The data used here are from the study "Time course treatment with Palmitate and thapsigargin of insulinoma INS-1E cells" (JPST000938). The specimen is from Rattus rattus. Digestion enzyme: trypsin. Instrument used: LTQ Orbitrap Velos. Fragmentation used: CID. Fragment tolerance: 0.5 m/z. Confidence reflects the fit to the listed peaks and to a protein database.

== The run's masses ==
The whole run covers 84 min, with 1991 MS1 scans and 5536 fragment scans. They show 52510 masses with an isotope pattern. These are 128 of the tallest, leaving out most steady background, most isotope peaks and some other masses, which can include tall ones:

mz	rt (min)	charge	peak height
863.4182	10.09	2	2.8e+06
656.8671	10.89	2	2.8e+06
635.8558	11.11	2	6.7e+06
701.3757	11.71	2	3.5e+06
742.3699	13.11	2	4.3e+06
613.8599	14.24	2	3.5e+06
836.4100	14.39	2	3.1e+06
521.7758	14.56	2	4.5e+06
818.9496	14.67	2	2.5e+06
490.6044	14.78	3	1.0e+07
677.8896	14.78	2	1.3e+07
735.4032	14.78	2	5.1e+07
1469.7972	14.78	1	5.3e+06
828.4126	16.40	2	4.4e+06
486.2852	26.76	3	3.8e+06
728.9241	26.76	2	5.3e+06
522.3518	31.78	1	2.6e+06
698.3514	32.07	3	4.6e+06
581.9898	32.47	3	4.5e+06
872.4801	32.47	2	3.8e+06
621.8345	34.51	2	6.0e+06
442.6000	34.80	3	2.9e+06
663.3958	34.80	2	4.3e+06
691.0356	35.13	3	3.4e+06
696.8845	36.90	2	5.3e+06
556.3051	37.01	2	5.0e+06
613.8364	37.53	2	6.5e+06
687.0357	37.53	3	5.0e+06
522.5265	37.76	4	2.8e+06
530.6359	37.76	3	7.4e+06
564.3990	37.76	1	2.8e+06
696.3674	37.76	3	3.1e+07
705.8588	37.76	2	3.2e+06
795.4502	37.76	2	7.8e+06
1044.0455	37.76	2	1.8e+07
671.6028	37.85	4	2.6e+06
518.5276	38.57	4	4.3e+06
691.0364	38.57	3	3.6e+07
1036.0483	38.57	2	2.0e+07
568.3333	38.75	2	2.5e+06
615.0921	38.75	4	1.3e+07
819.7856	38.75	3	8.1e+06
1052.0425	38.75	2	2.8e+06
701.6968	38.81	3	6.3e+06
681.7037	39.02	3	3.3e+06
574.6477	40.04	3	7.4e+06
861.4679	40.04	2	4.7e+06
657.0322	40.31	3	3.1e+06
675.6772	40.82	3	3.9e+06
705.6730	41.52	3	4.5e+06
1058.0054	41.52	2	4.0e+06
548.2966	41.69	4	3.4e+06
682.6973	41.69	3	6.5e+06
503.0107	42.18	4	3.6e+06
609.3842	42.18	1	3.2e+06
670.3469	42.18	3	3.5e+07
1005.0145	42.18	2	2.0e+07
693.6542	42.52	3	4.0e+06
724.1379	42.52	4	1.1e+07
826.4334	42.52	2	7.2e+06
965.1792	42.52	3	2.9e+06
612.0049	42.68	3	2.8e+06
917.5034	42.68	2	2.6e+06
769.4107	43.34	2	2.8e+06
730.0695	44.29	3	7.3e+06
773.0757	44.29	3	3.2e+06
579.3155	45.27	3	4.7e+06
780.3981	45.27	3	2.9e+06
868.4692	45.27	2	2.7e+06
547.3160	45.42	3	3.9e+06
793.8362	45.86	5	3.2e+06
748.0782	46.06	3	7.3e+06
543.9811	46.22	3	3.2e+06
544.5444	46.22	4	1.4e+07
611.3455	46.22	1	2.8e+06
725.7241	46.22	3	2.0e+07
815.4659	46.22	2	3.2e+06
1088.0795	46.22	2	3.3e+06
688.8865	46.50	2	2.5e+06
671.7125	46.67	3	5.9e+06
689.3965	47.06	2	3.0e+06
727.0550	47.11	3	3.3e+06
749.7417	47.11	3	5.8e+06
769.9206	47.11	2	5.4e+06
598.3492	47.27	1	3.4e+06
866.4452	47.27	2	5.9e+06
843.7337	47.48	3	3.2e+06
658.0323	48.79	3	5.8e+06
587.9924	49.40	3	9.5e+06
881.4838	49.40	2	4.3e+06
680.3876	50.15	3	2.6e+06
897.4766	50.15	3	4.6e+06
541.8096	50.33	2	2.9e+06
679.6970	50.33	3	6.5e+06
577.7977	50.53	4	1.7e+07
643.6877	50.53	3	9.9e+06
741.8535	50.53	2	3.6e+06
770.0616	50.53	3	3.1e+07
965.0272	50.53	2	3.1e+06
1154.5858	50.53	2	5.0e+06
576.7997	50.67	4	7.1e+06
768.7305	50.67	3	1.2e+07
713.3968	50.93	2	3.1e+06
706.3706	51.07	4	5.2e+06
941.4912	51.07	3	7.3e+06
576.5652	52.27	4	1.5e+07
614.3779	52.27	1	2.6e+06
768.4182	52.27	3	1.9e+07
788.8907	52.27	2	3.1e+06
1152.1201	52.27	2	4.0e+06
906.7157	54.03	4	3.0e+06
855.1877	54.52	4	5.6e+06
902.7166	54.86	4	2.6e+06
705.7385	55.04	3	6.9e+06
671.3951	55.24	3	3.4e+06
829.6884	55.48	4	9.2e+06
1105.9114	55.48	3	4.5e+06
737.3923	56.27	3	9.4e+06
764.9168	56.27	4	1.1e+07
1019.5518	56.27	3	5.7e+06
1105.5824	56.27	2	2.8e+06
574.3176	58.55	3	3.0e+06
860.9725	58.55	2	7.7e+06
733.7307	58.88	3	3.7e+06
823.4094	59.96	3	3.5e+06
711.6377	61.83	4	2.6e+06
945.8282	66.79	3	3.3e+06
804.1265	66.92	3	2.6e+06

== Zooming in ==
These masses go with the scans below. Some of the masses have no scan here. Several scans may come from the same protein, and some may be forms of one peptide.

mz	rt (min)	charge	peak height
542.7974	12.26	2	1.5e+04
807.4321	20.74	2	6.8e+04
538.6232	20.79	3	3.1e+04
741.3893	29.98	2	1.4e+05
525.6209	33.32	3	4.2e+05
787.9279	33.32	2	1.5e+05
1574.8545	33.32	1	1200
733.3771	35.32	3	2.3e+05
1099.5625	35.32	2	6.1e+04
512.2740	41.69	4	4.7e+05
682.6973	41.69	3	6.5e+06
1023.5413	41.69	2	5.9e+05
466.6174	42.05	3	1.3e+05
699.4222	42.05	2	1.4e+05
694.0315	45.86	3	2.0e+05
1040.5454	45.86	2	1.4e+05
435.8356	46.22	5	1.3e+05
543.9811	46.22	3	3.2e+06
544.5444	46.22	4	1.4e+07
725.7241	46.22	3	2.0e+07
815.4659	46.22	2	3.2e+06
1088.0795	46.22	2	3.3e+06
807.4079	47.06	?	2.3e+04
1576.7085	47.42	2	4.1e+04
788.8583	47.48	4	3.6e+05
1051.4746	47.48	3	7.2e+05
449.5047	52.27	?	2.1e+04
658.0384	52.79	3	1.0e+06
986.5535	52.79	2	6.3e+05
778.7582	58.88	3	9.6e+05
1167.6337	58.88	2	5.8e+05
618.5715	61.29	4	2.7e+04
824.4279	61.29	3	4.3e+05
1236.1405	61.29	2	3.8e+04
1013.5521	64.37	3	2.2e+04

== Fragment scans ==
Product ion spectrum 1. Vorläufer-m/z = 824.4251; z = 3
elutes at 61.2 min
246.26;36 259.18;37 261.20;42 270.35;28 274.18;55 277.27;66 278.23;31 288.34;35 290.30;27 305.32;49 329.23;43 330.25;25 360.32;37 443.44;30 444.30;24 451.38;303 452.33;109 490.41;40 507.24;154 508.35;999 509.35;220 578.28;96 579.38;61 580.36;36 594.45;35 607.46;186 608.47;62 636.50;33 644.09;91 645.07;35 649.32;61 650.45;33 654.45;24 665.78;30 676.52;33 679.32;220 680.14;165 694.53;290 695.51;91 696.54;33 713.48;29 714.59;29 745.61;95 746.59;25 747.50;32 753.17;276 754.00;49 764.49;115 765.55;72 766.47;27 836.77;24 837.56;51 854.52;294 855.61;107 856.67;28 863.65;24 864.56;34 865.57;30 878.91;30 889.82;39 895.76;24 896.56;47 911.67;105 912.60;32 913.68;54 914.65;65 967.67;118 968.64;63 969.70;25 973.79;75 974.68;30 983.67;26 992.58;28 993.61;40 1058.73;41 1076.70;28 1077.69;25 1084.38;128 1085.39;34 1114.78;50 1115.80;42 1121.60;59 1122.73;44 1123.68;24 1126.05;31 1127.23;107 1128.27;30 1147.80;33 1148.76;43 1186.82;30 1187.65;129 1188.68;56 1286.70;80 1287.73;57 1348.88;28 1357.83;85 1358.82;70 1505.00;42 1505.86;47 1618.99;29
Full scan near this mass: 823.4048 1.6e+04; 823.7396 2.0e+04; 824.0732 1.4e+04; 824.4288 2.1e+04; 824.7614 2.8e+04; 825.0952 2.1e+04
Annotated peaks:
451.38: y1+
490.41: y2-H2O+
508.35: y2+
509.35: y2+ iso1
607.46: y3+
608.47: y3+ iso1
636.50: b3-H2O+
644.09: b8++
654.45: b3+
676.52: y4-H2O+
679.32: b9++
694.53: y4+
695.51: y4+ iso1
753.17: b10++
764.49: b4-H2O+
765.55: b4-H2O+ iso1
837.56: y5-NH3+
854.52: y5+
855.61: y5+ iso1
911.67: b5+
912.60: b5+ iso1
967.67: y6+
968.64: y6+ iso1
1114.78: y7+
1115.80: y7+ iso1
1187.65: b7+
1188.68: b7+ iso1
1286.70: b8+
1287.73: b8+ iso1
1357.83: b9+
1358.82: b9+ iso1
Peptide: [+304.2054]-FSDQEFEVAFLC[+57.0215]SVGK[+304.2054] (prob. 0.99)
Source protein: GDP-Man:Man(3)GlcNAc(2)-PP-Dol alpha-1,2-mannosyltransferase (Alg11, A6IW88, Rattus norvegicus)

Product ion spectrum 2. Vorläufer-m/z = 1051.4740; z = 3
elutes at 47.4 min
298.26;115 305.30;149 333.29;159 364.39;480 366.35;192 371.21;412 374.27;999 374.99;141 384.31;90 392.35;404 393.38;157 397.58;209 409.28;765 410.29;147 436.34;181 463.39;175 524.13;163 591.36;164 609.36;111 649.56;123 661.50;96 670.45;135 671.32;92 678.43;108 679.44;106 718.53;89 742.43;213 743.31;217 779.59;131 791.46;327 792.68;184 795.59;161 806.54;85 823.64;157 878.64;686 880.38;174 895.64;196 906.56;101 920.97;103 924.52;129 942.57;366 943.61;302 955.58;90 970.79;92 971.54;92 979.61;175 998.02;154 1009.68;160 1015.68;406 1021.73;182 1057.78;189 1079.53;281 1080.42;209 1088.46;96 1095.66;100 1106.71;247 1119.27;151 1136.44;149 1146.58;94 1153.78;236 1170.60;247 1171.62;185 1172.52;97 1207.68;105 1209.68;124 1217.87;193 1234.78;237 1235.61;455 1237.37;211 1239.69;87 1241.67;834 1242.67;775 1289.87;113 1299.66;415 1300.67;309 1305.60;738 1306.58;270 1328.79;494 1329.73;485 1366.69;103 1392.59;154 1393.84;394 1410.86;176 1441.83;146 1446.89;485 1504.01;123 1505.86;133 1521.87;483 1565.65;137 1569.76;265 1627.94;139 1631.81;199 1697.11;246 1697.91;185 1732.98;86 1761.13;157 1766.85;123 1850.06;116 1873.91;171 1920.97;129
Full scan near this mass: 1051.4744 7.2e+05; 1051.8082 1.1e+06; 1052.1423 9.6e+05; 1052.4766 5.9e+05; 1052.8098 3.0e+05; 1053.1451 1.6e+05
Annotated peaks:
364.39: a1+
392.35: b1+
409.28: y3+
410.29: y3+ iso1
671.32: y5+
742.43: y6+
806.54: y21+++ or b5-NH3+
924.52: b14++ or y8-H2O+
942.57: y8+
1079.53: y9+
1080.42: y9+ iso1
1170.60: b8+
1171.62: b8+ iso1
1241.67: b20++
1299.66: b9+
1300.67: b9+ iso1
1305.60: y11+
1306.58: y11+ iso1
1392.59: y12+
1521.87: y13+
1631.81: b12+
Peptide: [+304.2054]-SEQSSM[+15.9949]SIEFGQESPEHSLAM[+15.9949]DFSR (prob. 0.99)
Source protein: Microtubule-associated protein 1B (Map1b, P15205, Rattus norvegicus)

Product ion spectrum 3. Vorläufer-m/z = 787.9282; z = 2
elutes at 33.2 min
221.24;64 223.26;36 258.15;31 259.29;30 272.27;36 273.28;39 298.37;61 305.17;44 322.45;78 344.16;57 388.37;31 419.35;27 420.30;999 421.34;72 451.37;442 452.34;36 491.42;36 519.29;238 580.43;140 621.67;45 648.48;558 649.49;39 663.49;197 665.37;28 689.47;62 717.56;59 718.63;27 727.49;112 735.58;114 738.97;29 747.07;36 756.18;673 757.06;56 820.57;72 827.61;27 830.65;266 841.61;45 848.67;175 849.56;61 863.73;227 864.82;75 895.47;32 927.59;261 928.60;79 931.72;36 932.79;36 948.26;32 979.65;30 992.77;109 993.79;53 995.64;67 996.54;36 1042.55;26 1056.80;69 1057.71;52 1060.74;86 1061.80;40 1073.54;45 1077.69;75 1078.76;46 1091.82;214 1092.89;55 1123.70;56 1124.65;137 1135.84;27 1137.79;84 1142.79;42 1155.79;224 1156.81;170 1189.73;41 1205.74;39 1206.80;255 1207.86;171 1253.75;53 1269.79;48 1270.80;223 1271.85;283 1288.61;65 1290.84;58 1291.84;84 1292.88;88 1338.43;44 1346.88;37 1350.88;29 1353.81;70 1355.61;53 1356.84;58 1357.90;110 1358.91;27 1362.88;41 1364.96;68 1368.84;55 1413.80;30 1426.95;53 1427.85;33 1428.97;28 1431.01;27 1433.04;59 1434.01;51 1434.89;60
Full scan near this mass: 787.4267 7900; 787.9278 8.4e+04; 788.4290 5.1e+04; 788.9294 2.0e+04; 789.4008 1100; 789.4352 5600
Annotated peaks:
420.30: b1+
421.34: b1+ iso1
451.37: y1+
452.34: y1+ iso1
491.42: a2+
519.29: b2+
580.43: y2+
648.48: b3+
649.49: b3+ iso1
727.49: y3+
735.58: b4+
820.57: a5+
830.65: b5-H2O+
848.67: b5+
849.56: b5+ iso1
927.59: y5+
928.60: y5+ iso1
995.64: b6+
996.54: b6+ iso1
1124.65: b7+
1137.79: y7-H2O+
1155.79: y7+
1156.81: y7+ iso1
Peptide: [+304.2054]-DVESLM[+15.9949]EK[+304.2054] (prob. 0.99)
Source protein: Coiled-coil domain-containing protein 91 (Ccdc91, Q6AY97, Rattus norvegicus)

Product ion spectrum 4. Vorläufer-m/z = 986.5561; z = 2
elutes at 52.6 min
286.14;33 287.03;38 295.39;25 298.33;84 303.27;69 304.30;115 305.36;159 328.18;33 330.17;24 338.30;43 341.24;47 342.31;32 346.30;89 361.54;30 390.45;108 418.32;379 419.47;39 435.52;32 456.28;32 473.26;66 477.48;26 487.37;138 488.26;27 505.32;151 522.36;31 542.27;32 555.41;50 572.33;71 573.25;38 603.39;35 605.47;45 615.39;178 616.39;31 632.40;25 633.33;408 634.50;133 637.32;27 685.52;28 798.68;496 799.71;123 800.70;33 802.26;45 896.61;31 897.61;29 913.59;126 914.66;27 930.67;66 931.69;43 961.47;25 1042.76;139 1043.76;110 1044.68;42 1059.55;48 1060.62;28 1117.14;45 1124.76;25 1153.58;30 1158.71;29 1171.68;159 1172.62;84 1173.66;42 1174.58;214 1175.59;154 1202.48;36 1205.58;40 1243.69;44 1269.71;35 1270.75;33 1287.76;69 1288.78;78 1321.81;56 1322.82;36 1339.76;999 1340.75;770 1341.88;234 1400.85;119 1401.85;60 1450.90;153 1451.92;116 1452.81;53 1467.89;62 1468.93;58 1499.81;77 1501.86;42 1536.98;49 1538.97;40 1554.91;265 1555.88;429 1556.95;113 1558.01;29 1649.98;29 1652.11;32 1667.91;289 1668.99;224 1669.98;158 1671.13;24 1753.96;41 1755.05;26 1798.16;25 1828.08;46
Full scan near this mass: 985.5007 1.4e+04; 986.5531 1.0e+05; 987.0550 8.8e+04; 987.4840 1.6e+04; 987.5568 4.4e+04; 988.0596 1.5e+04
Annotated peaks:
286.14: y2-NH3+
303.27: y2+
390.45: a1+
418.32: b1+
419.47: b1+ iso1
456.28: y4-NH3+
473.26: y4+
477.48: a2+
487.37: b2-H2O+
488.26: b2-H2O+ iso1
505.32: b2+
555.41: y5-NH3+
572.33: y5+
605.47: a3+
615.39: b3-H2O+
633.33: b3+
634.50: b3+ iso1
685.52: y6+
798.68: y7+
799.71: y7+ iso1
896.61: y8-NH3+
913.59: y8+
914.66: y8+ iso1
930.67: b6+
931.69: b6+ iso1
1042.76: y9+
1043.76: y9+ iso1
1059.55: b7+
1060.62: b7+ iso1
1153.58: y10-H2O+
1171.68: y10+
1172.62: y10+ iso1
1174.58: b8+
1175.59: b8+ iso1
1269.71: b9-H2O+
1287.76: b9+
1321.81: y12-H2O+
1339.76: y12+
1340.75: y12+ iso1
1400.85: b10+
1401.85: b10+ iso1
1467.89: y13+
1468.93: y13+ iso1
1499.81: b11+
1538.97: b12-H2O+
1554.91: y14+
1652.11: b13-H2O+
1669.98: b13+
1671.13: b13+ iso1
1798.16: b14+
Peptide: [+304.2054]-LSQPAEEDLIVGLQR (prob. 0.99)
Source protein: Protein deacetylase HDAC6 (Hdac6, A0A1L5YJQ7, Rattus norvegicus)

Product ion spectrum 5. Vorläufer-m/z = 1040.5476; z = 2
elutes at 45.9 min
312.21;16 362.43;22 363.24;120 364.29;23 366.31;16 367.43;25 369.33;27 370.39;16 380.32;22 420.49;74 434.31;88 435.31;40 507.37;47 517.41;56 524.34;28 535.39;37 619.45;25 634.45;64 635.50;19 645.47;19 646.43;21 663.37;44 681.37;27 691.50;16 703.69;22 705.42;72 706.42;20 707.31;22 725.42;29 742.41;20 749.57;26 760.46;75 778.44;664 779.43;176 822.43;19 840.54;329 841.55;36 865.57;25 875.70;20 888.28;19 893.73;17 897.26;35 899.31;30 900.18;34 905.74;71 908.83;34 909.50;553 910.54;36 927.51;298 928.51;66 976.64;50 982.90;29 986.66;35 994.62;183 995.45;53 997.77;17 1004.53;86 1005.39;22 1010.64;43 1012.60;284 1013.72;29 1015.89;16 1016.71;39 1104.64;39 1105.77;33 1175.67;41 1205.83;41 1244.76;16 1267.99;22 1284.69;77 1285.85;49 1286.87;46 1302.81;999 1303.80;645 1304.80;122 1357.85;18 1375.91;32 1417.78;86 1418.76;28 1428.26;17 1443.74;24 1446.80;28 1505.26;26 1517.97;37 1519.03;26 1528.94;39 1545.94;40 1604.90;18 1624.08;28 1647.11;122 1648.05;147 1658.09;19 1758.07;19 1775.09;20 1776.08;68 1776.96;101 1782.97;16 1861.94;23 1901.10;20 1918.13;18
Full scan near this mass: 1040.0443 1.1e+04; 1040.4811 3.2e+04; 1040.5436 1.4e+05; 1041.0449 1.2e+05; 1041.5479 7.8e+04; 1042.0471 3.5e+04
Annotated peaks:
363.24: y3+
364.29: y3+ iso1
434.31: b1+
507.37: a2+
535.39: b2+
634.45: y6+
646.43: b3-NH3+
663.37: b3+
705.42: y7+
706.42: y7+ iso1
760.46: b4-H2O+
778.44: b4+
779.43: b4+ iso1
976.64: b6+
1104.64: y11+
1105.77: y11+ iso1
1175.67: b8+
1205.83: y12+
1284.69: y13-H2O+
1285.85: y13-H2O+ iso1
1302.81: y13+
1303.80: y13+ iso1
1417.78: y14+
1446.80: b11+
1517.97: b12+
1519.03: b12+ iso1
1545.94: y15+
1604.90: b13+
1776.96: a15+
Peptide: [+304.2054]-ETQDPTAQSLAASLSTR (prob. 0.99)
Source protein: von Willebrand factor A domain-containing protein 8 (Vwa8, A0A0G2K3W1, Rattus norvegicus)

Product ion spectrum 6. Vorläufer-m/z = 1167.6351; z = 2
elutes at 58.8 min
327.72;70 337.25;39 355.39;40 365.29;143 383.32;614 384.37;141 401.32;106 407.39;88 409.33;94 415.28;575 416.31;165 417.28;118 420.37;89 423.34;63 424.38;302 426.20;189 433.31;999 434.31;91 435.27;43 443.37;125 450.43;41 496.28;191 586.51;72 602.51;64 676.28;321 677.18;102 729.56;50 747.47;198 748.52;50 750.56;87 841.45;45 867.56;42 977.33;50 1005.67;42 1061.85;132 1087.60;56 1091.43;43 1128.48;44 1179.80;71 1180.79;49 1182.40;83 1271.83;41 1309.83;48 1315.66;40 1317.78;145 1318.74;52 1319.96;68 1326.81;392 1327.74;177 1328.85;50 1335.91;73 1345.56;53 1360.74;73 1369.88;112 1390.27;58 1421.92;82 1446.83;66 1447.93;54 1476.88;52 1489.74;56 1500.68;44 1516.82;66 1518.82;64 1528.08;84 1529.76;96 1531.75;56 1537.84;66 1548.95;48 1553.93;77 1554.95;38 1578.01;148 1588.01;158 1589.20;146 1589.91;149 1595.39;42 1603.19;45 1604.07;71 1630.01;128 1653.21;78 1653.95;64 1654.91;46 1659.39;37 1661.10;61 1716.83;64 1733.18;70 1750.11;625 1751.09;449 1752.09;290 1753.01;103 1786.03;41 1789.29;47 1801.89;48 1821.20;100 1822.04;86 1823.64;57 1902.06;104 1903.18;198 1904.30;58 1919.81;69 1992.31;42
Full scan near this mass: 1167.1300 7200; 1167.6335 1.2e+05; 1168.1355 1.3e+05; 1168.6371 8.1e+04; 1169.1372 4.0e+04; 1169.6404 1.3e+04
Annotated peaks:
383.32: b4-H2O+
384.37: b4-H2O+ iso1
401.32: b4+
415.28: y3-H2O+
433.31: y3+
434.31: y3+ iso1
496.28: b5-H2O+
676.28: y6+
677.18: y6+ iso1
747.47: y7+
748.52: y7+ iso1
867.56: a9+
1179.80: y8+
1180.79: y8+ iso1
1309.83: y9-NH3+
1326.81: y9+
1327.74: y9+ iso1
1421.92: y10-H2O+
1553.93: y11+
1554.95: y11+ iso1
1588.01: b12+
1589.20: b12+ iso1
1750.11: y13+
1751.09: y13+ iso1
1821.20: y14+
1822.04: y14+ iso1
1902.06: b16+
Peptide: [+42.0106]-ASLSLAPVNIFK[+304.2054]AGADEER (prob. 0.99)
Source protein: T-complex protein 1 subunit beta (Cct2, Q5XIM9, Rattus norvegicus)

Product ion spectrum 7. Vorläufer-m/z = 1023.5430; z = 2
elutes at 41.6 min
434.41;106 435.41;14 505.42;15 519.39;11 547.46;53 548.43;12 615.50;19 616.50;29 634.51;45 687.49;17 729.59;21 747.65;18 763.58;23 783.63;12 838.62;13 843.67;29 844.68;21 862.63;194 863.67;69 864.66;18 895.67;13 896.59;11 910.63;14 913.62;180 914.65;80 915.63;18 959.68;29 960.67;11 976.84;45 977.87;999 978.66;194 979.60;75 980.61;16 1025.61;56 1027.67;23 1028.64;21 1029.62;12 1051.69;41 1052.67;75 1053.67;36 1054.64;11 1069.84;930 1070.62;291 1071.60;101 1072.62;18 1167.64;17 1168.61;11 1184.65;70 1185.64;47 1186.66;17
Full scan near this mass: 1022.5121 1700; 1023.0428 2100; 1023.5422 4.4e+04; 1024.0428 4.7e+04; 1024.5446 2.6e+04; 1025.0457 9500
Annotated peaks:
434.41: b1+
435.41: b1+ iso1
547.46: b2+
548.43: b2+ iso1
615.50: y5+
616.50: b3-H2O+
634.51: b3+
729.59: b4-H2O+
843.67: y7+
862.63: b5+
863.67: b5+ iso1
959.68: b6-H2O+
960.67: b6-H2O+ iso1
977.87: b6+
1051.69: y9-H2O+
1052.67: y9-NH3+
1053.67: y9-NH3+ iso1
1069.84: y9+
1184.65: y10+
Peptide: [+304.2054]-ELSLDDPEVEQVRGR (prob. 0.99)
Source protein: Alanyl-tRNA editing protein Aarsd1 (Aarsd1, Q5XI97, Rattus norvegicus)

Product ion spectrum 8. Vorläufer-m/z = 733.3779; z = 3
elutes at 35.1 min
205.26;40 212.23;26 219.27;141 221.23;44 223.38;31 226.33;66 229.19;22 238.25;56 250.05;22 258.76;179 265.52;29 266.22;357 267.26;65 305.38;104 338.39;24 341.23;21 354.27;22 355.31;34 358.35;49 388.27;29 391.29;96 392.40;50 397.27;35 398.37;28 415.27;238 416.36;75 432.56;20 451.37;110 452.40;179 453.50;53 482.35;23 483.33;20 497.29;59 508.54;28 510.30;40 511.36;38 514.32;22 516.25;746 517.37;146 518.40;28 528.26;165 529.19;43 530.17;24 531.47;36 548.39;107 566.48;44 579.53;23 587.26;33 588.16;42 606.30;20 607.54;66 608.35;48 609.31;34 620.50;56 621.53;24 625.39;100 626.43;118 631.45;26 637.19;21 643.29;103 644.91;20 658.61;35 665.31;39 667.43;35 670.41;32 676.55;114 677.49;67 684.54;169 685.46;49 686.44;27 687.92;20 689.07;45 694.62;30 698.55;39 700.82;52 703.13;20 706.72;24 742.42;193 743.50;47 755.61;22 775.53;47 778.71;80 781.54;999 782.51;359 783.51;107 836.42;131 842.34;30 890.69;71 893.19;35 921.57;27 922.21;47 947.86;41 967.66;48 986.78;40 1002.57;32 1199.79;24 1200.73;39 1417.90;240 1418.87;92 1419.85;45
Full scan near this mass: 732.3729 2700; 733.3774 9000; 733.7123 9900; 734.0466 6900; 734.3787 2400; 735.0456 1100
Annotated peaks:
258.76: y4++
341.23: b3-NH3+
358.35: b3+
391.29: y7++
397.27: b4-H2O+
415.27: b4+
416.36: b4+ iso1
510.30: b5-H2O+
516.25: y4+
517.37: y4+ iso1
528.26: b5+
529.19: b5+ iso1
587.26: y5+
607.54: y8++
625.39: b6-H2O+
626.43: b6-NH3+
643.29: b6+
684.54: y6+
685.46: y6+ iso1
742.42: b7+
743.50: b7+ iso1
778.71: y11++
781.54: y7+
782.51: y7+ iso1
836.42: y12++
890.69: b14++
1417.90: b10+
1418.87: b10+ iso1
Peptide: [+42.0106]-SNNGLDVQDK[+304.2054]PPAPPM[+15.9949]R (prob. 0.99)
Source protein: Serine/threonine-protein kinase PAK 1 (Pak1, P35465, Rattus norvegicus)

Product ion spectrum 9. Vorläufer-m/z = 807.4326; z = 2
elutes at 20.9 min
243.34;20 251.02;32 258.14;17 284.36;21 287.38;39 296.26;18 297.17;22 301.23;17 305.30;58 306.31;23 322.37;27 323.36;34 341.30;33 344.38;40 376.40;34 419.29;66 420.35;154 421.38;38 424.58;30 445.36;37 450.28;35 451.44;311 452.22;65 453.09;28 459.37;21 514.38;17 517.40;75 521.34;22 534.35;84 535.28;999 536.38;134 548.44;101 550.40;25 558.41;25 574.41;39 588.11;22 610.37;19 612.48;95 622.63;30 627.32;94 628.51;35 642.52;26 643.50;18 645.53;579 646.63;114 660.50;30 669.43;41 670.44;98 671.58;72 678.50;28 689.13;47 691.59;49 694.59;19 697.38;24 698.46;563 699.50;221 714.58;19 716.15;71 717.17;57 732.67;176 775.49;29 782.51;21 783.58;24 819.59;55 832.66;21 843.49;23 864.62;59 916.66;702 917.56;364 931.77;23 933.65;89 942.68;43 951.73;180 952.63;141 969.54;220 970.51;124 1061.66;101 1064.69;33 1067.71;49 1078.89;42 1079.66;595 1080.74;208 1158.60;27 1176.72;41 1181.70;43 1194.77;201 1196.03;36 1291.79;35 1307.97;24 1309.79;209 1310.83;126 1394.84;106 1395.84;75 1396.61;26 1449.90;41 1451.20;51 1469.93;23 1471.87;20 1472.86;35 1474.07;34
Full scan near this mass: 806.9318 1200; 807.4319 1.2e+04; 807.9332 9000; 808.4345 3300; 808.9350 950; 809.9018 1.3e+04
Annotated peaks:
420.35: b1+
421.38: b1+ iso1
451.44: y1+
517.40: b2-H2O+
535.28: b2+
536.38: b2+ iso1
548.44: y2+
645.53: y3+
646.63: y3+ iso1
670.44: a3+
698.46: b3+
699.50: b3+ iso1
714.58: y4-H2O+
732.67: y4+
819.59: y5+
916.66: y6+
917.56: y6+ iso1
969.54: b6+
970.51: b6+ iso1
1061.66: y7-H2O+
1079.66: y7+
1080.74: y7+ iso1
1176.72: y8-H2O+
1194.77: y8+
Peptide: [+304.2054]-DDYPSSPPK[+304.2054] (prob. 0.99)
Source protein: SUMO-conjugating enzyme UBC9 (Ube2i, P63281, Rattus norvegicus)

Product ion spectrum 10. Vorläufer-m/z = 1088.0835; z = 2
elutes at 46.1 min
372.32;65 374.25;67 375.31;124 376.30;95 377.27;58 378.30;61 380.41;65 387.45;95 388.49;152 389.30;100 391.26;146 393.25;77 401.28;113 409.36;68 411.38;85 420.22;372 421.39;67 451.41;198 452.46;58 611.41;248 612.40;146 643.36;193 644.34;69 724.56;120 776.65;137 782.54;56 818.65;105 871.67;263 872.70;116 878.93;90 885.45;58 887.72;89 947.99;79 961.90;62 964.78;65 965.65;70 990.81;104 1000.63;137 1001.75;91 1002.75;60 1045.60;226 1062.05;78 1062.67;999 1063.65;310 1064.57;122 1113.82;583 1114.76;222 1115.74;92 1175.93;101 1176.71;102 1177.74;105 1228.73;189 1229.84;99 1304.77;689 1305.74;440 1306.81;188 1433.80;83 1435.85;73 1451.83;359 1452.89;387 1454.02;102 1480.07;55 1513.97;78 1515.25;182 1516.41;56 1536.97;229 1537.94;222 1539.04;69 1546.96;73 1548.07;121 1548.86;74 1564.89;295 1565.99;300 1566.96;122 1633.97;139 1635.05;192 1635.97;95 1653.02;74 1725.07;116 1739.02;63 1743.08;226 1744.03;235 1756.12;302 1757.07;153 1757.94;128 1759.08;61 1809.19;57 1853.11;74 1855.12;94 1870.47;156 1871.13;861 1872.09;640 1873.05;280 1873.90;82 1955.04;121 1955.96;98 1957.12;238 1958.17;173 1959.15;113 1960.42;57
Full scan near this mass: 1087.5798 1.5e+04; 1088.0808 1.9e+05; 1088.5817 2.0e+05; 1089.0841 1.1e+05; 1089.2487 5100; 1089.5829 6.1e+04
Annotated peaks:
420.22: b1+
421.39: b1+ iso1
451.41: y1+
452.46: y1+ iso1
611.41: y2+
724.56: y3+
818.65: b4+
871.67: y4+
872.70: y4+ iso1
1000.63: y5+
1001.75: y5+ iso1
1045.60: b6-NH3+
1062.67: b6+
1063.65: b6+ iso1
1113.82: y6+
1114.76: y6+ iso1
1228.73: y7+
1229.84: y7+ iso1
1304.77: b8+
1305.74: b8+ iso1
1433.80: b9-H2O+
1451.83: b9+
1452.89: b9+ iso1
1513.97: y9+
1546.96: b10-H2O+
1564.89: b10+
1565.99: b10+ iso1
1725.07: b11+
1739.02: y11-NH3+
1756.12: y11+
1757.07: y11+ iso1
Peptide: [+304.2054]-DIEREDIEFIC[+57.0215]K[+304.2054] (prob. 0.99)
Source protein: T-complex protein 1 subunit delta (Cct4, Q7TPB1, Rattus norvegicus)

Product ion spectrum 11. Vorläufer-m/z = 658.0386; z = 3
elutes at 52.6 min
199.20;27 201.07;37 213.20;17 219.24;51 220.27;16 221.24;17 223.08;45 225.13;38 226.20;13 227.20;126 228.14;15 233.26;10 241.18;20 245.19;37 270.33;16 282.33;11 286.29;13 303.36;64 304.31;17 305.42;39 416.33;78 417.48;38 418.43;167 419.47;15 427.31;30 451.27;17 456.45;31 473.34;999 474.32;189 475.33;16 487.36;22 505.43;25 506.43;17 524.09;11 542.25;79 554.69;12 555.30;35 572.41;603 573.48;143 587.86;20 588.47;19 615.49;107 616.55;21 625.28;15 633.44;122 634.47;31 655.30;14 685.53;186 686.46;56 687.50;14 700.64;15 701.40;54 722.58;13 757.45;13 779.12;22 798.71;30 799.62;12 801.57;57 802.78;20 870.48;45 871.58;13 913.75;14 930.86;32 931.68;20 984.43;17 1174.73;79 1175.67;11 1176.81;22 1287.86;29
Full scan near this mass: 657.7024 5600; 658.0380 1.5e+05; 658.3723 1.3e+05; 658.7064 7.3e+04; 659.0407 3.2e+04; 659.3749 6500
The same neutral mass as scan 4, in a different charge state and at about the same time. Shared peaks include scan 4's b3+, b8+, b9+, y2+, y4+, y5+, y6+ and y7+.
Annotated peaks:
303.36: y2+
416.33: y3+
418.43: b1+
419.47: b1+ iso1
473.34: y4+
474.32: y4+ iso1
487.36: b2-H2O+
505.43: b2+
572.41: y5+
573.48: y5+ iso1
587.86: b8++
615.49: b3-H2O+
616.55: b3-H2O+ iso1
633.44: b3+
634.47: b3+ iso1
685.53: y6+
686.46: y6+ iso1
779.12: b12++
798.71: y7+
799.62: y7+ iso1
801.57: b5+
1174.73: b8+
1175.67: b8+ iso1
1287.86: b9+
Peptide: [+304.2054]-LSQPAEEDLIVGLQR (prob. 0.99)
Source protein: Protein deacetylase HDAC6 (Hdac6, A0A1L5YJQ7, Rattus norvegicus)

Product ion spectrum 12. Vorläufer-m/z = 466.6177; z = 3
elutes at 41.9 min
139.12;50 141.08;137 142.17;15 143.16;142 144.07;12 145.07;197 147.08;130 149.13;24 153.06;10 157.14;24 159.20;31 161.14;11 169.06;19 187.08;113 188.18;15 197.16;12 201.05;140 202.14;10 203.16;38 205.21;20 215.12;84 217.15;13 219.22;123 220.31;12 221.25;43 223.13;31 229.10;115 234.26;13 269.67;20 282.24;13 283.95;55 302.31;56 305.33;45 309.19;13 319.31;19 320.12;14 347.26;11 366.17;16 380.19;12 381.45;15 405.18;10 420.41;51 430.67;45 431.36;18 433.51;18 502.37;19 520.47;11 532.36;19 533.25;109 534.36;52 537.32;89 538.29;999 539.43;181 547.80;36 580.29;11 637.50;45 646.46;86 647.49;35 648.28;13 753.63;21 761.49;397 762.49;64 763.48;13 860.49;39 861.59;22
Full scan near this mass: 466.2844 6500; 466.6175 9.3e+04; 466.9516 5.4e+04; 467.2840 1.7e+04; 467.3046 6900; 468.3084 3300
Annotated peaks:
420.41: b1+
533.25: b2+
534.36: b2+ iso1
538.29: y2+
539.43: y2+ iso1
637.50: y3+
646.46: b3+
647.49: b3+ iso1
761.49: b4+
762.49: b4+ iso1
860.49: b5+
861.59: b5+ iso1
Peptide: [+304.2054]-DLLDVSK[+304.2054] (prob. 0.85); else [+304.2054]-LDDLVSK[+304.2054] (prob. 0.10)
The evidence is split between these peptides.
Source protein: Kinesin heavy chain isoform 5C (Kif5c, P56536, Rattus norvegicus) (or a close relative)

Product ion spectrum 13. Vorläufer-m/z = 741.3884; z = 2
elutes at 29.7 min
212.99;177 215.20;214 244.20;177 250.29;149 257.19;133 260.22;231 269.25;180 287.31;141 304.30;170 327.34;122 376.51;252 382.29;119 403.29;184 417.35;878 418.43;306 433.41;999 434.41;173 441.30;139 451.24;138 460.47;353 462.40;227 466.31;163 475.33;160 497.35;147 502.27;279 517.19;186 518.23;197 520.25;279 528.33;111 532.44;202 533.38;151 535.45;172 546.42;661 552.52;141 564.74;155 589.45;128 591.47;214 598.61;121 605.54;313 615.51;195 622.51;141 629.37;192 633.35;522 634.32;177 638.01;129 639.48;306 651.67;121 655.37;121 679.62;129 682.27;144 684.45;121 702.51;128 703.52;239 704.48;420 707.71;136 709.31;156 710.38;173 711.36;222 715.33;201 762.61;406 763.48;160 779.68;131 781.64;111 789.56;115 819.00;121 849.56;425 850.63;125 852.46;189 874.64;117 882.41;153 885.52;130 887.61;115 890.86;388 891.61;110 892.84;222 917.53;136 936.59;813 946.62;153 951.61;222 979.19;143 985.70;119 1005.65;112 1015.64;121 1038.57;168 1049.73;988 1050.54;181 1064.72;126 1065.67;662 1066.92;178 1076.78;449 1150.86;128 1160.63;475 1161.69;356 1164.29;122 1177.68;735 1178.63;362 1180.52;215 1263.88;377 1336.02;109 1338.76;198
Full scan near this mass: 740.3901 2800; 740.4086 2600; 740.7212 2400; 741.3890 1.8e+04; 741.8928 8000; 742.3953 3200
Annotated peaks:
304.30: y2+
417.35: y3+
418.43: y3+ iso1
433.41: b1+
434.41: b1+ iso1
528.33: b2-H2O+
532.44: y4+
546.42: b2+
605.54: a3+
633.35: y5+
634.32: y5+ iso1
702.51: b4-H2O+
703.52: b4-NH3+
762.61: y6+
763.48: y6+ iso1
849.56: y7+ or b5+
936.59: y8+
1049.73: y9+
1050.54: y9+ iso1
1065.67: b7+
1160.63: b8-H2O+
1161.69: b8-H2O+ iso1
Peptide: [+304.2054]-QLSSETDLER (prob. 0.99)
Source protein: Wolframin (Wfs1, Q9JLT5, Rattus norvegicus)

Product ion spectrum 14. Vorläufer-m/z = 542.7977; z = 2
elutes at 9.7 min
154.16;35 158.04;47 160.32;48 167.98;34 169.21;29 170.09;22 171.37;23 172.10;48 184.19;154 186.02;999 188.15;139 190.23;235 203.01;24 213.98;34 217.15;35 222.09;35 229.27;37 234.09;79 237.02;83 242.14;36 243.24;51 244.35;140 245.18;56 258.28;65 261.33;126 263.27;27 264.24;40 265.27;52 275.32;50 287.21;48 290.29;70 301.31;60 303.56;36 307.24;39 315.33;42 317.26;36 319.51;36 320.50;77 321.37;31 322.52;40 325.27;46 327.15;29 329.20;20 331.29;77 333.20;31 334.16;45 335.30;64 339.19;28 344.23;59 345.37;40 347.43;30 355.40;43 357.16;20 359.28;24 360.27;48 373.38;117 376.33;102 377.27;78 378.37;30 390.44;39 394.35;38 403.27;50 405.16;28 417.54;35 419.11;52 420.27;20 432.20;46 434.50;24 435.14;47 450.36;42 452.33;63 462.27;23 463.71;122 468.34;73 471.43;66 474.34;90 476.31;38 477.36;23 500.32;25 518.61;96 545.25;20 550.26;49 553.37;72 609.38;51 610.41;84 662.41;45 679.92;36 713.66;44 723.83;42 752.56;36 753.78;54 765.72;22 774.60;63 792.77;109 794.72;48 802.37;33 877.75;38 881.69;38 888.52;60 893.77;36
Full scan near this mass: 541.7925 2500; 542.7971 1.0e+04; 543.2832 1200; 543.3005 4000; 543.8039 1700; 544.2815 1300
Annotated peaks: nothing assigned
Peptide: none found

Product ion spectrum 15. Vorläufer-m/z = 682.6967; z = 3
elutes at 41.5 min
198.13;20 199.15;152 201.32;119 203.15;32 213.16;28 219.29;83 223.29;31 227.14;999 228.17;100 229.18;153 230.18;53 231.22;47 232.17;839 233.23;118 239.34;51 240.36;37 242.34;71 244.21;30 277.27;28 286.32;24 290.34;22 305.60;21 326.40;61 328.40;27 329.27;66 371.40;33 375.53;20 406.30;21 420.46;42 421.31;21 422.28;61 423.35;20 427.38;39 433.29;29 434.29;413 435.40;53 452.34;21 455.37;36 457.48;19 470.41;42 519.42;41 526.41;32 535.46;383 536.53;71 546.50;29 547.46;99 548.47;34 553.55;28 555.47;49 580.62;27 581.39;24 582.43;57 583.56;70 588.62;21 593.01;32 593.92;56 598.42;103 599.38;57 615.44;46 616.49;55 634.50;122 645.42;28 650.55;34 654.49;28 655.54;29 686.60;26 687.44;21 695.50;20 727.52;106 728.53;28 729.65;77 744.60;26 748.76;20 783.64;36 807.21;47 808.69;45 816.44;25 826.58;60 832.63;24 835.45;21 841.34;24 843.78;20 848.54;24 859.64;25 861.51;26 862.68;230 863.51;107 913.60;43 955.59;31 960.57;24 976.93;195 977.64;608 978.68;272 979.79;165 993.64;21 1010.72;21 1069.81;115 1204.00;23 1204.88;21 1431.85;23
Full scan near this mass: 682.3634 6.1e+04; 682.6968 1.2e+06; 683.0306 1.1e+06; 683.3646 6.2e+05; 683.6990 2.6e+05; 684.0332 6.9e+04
The same neutral mass as scan 7, in a different charge state and at about the same time. Shared peaks include scan 7's b2+, b3+, b5+, b6+, y5+, y7+ and y9+.
Annotated peaks:
232.17: y2+
434.29: b1+ or y11+++
519.42: a2+
535.46: y9++
547.46: b2+
548.47: b2+ iso1
593.01: y10++
598.42: y5-NH3+
615.44: y5+
616.49: b3-H2O+
634.50: b3+
650.55: y11++
727.52: y6-NH3+
728.53: y6-NH3+ iso1
744.60: y6+
807.21: y14++
843.78: y7+
862.68: b5+
863.51: b5+ iso1
977.64: b6+
978.68: b6+ iso1
1069.81: y9+
1431.85: b10+
Peptide: [+304.2054]-ELSLDDPEVEQVRGR (prob. 0.99)
Source protein: Alanyl-tRNA editing protein Aarsd1 (Aarsd1, Q5XI97, Rattus norvegicus)

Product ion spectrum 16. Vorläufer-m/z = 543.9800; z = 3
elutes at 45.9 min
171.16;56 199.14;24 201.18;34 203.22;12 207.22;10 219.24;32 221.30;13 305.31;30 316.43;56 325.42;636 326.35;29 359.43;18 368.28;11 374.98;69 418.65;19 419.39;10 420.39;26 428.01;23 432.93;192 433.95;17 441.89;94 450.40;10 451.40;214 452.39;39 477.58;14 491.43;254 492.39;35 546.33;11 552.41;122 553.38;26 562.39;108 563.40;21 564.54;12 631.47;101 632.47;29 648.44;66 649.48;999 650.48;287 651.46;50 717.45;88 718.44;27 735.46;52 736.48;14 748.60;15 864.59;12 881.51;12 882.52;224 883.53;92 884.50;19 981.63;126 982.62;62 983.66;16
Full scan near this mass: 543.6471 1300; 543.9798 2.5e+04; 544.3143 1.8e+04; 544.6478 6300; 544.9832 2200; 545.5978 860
Annotated peaks:
325.42: y3++
374.98: y4++
420.39: b1+
432.93: b5-H2O++
441.89: b5++
451.40: y1+
452.39: y1+ iso1
491.43: b6++
552.41: y2+
553.38: y2+ iso1
631.47: y3-H2O+
648.44: b3+
649.48: y3+
650.48: y3+ iso1
717.45: b4-H2O+
718.44: b4-H2O+ iso1
735.46: b4+
736.48: b4+ iso1
748.60: y4+
882.52: b5+
883.53: b5+ iso1
981.63: b6+
Peptide: [+304.2054]-DIDSFVPTK[+304.2054] (prob. 0.99)
Source protein: Dihydrolipoyllysine-residue acetyltransferase component of pyruvate dehydrogenase complex, mitochondrial (Dlat, P08461, Rattus norvegicus)

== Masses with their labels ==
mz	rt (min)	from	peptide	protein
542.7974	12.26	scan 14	unknown	-
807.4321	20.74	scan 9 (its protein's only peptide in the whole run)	[+304.2054]-DDYPSSPPK[+304.2054]	Ube2i (rests on one peptide)
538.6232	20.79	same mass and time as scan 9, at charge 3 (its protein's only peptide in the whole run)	[+304.2054]-DDYPSSPPK[+304.2054]	Ube2i (rests on one peptide)
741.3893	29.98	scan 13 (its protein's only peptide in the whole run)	[+304.2054]-QLSSETDLER	Wfs1 (rests on one peptide)
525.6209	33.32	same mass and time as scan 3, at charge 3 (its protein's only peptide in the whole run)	[+304.2054]-DVESLM[+15.9949]EK[+304.2054]	Ccdc91 (rests on one peptide)
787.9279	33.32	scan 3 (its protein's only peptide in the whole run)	[+304.2054]-DVESLM[+15.9949]EK[+304.2054]	Ccdc91 (rests on one peptide)
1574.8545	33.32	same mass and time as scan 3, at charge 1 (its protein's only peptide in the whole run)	[+304.2054]-DVESLM[+15.9949]EK[+304.2054]	Ccdc91 (rests on one peptide)
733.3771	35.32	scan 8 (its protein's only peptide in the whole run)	[+42.0106]-SNNGLDVQDK[+304.2054]PPAPPM[+15.9949]R	Pak1 (rests on one peptide)
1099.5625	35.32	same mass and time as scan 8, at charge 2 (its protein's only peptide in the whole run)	[+42.0106]-SNNGLDVQDK[+304.2054]PPAPPM[+15.9949]R	Pak1 (rests on one peptide)
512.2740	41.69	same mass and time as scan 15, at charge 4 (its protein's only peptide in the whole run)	[+304.2054]-ELSLDDPEVEQVRGR	Aarsd1 (rests on one peptide)
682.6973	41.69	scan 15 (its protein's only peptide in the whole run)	[+304.2054]-ELSLDDPEVEQVRGR	Aarsd1 (rests on one peptide)
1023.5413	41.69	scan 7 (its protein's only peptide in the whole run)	[+304.2054]-ELSLDDPEVEQVRGR	Aarsd1 (rests on one peptide)
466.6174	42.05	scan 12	[+304.2054]-DLLDVSK[+304.2054]	Kif5c (or a close relative)
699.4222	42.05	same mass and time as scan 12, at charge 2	[+304.2054]-DLLDVSK[+304.2054]	Kif5c (or a close relative)
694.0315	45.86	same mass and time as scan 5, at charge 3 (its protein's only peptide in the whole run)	[+304.2054]-ETQDPTAQSLAASLSTR	Vwa8 (rests on one peptide)
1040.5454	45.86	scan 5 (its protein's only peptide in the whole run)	[+304.2054]-ETQDPTAQSLAASLSTR	Vwa8 (rests on one peptide)
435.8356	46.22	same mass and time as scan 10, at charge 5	[+304.2054]-DIEREDIEFIC[+57.0215]K[+304.2054]	Cct4
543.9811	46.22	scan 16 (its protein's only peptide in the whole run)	[+304.2054]-DIDSFVPTK[+304.2054]	Dlat (rests on one peptide)
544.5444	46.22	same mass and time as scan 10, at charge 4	[+304.2054]-DIEREDIEFIC[+57.0215]K[+304.2054]	Cct4
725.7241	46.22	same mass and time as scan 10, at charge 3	[+304.2054]-DIEREDIEFIC[+57.0215]K[+304.2054]	Cct4
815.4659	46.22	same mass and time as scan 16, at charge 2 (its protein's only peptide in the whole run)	[+304.2054]-DIDSFVPTK[+304.2054]	Dlat (rests on one peptide)
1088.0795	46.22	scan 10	[+304.2054]-DIEREDIEFIC[+57.0215]K[+304.2054]	Cct4
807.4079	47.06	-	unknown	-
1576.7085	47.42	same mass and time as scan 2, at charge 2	[+304.2054]-SEQSSM[+15.9949]SIEFGQESPEHSLAM[+15.9949]DFSR	Map1b
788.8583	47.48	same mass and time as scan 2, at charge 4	[+304.2054]-SEQSSM[+15.9949]SIEFGQESPEHSLAM[+15.9949]DFSR	Map1b
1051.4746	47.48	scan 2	[+304.2054]-SEQSSM[+15.9949]SIEFGQESPEHSLAM[+15.9949]DFSR	Map1b
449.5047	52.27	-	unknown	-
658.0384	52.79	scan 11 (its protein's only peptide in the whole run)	[+304.2054]-LSQPAEEDLIVGLQR	Hdac6 (rests on one peptide)
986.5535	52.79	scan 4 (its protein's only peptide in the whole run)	[+304.2054]-LSQPAEEDLIVGLQR	Hdac6 (rests on one peptide)
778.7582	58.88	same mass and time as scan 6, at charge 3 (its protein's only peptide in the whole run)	[+42.0106]-ASLSLAPVNIFK[+304.2054]AGADEER	Cct2 (rests on one peptide)
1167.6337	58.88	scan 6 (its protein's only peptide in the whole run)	[+42.0106]-ASLSLAPVNIFK[+304.2054]AGADEER	Cct2 (rests on one peptide)
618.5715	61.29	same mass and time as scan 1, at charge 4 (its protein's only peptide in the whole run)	[+304.2054]-FSDQEFEVAFLC[+57.0215]SVGK[+304.2054]	Alg11 (rests on one peptide)
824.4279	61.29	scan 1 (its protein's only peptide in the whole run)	[+304.2054]-FSDQEFEVAFLC[+57.0215]SVGK[+304.2054]	Alg11 (rests on one peptide)
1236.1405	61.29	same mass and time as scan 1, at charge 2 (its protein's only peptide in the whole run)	[+304.2054]-FSDQEFEVAFLC[+57.0215]SVGK[+304.2054]	Alg11 (rests on one peptide)
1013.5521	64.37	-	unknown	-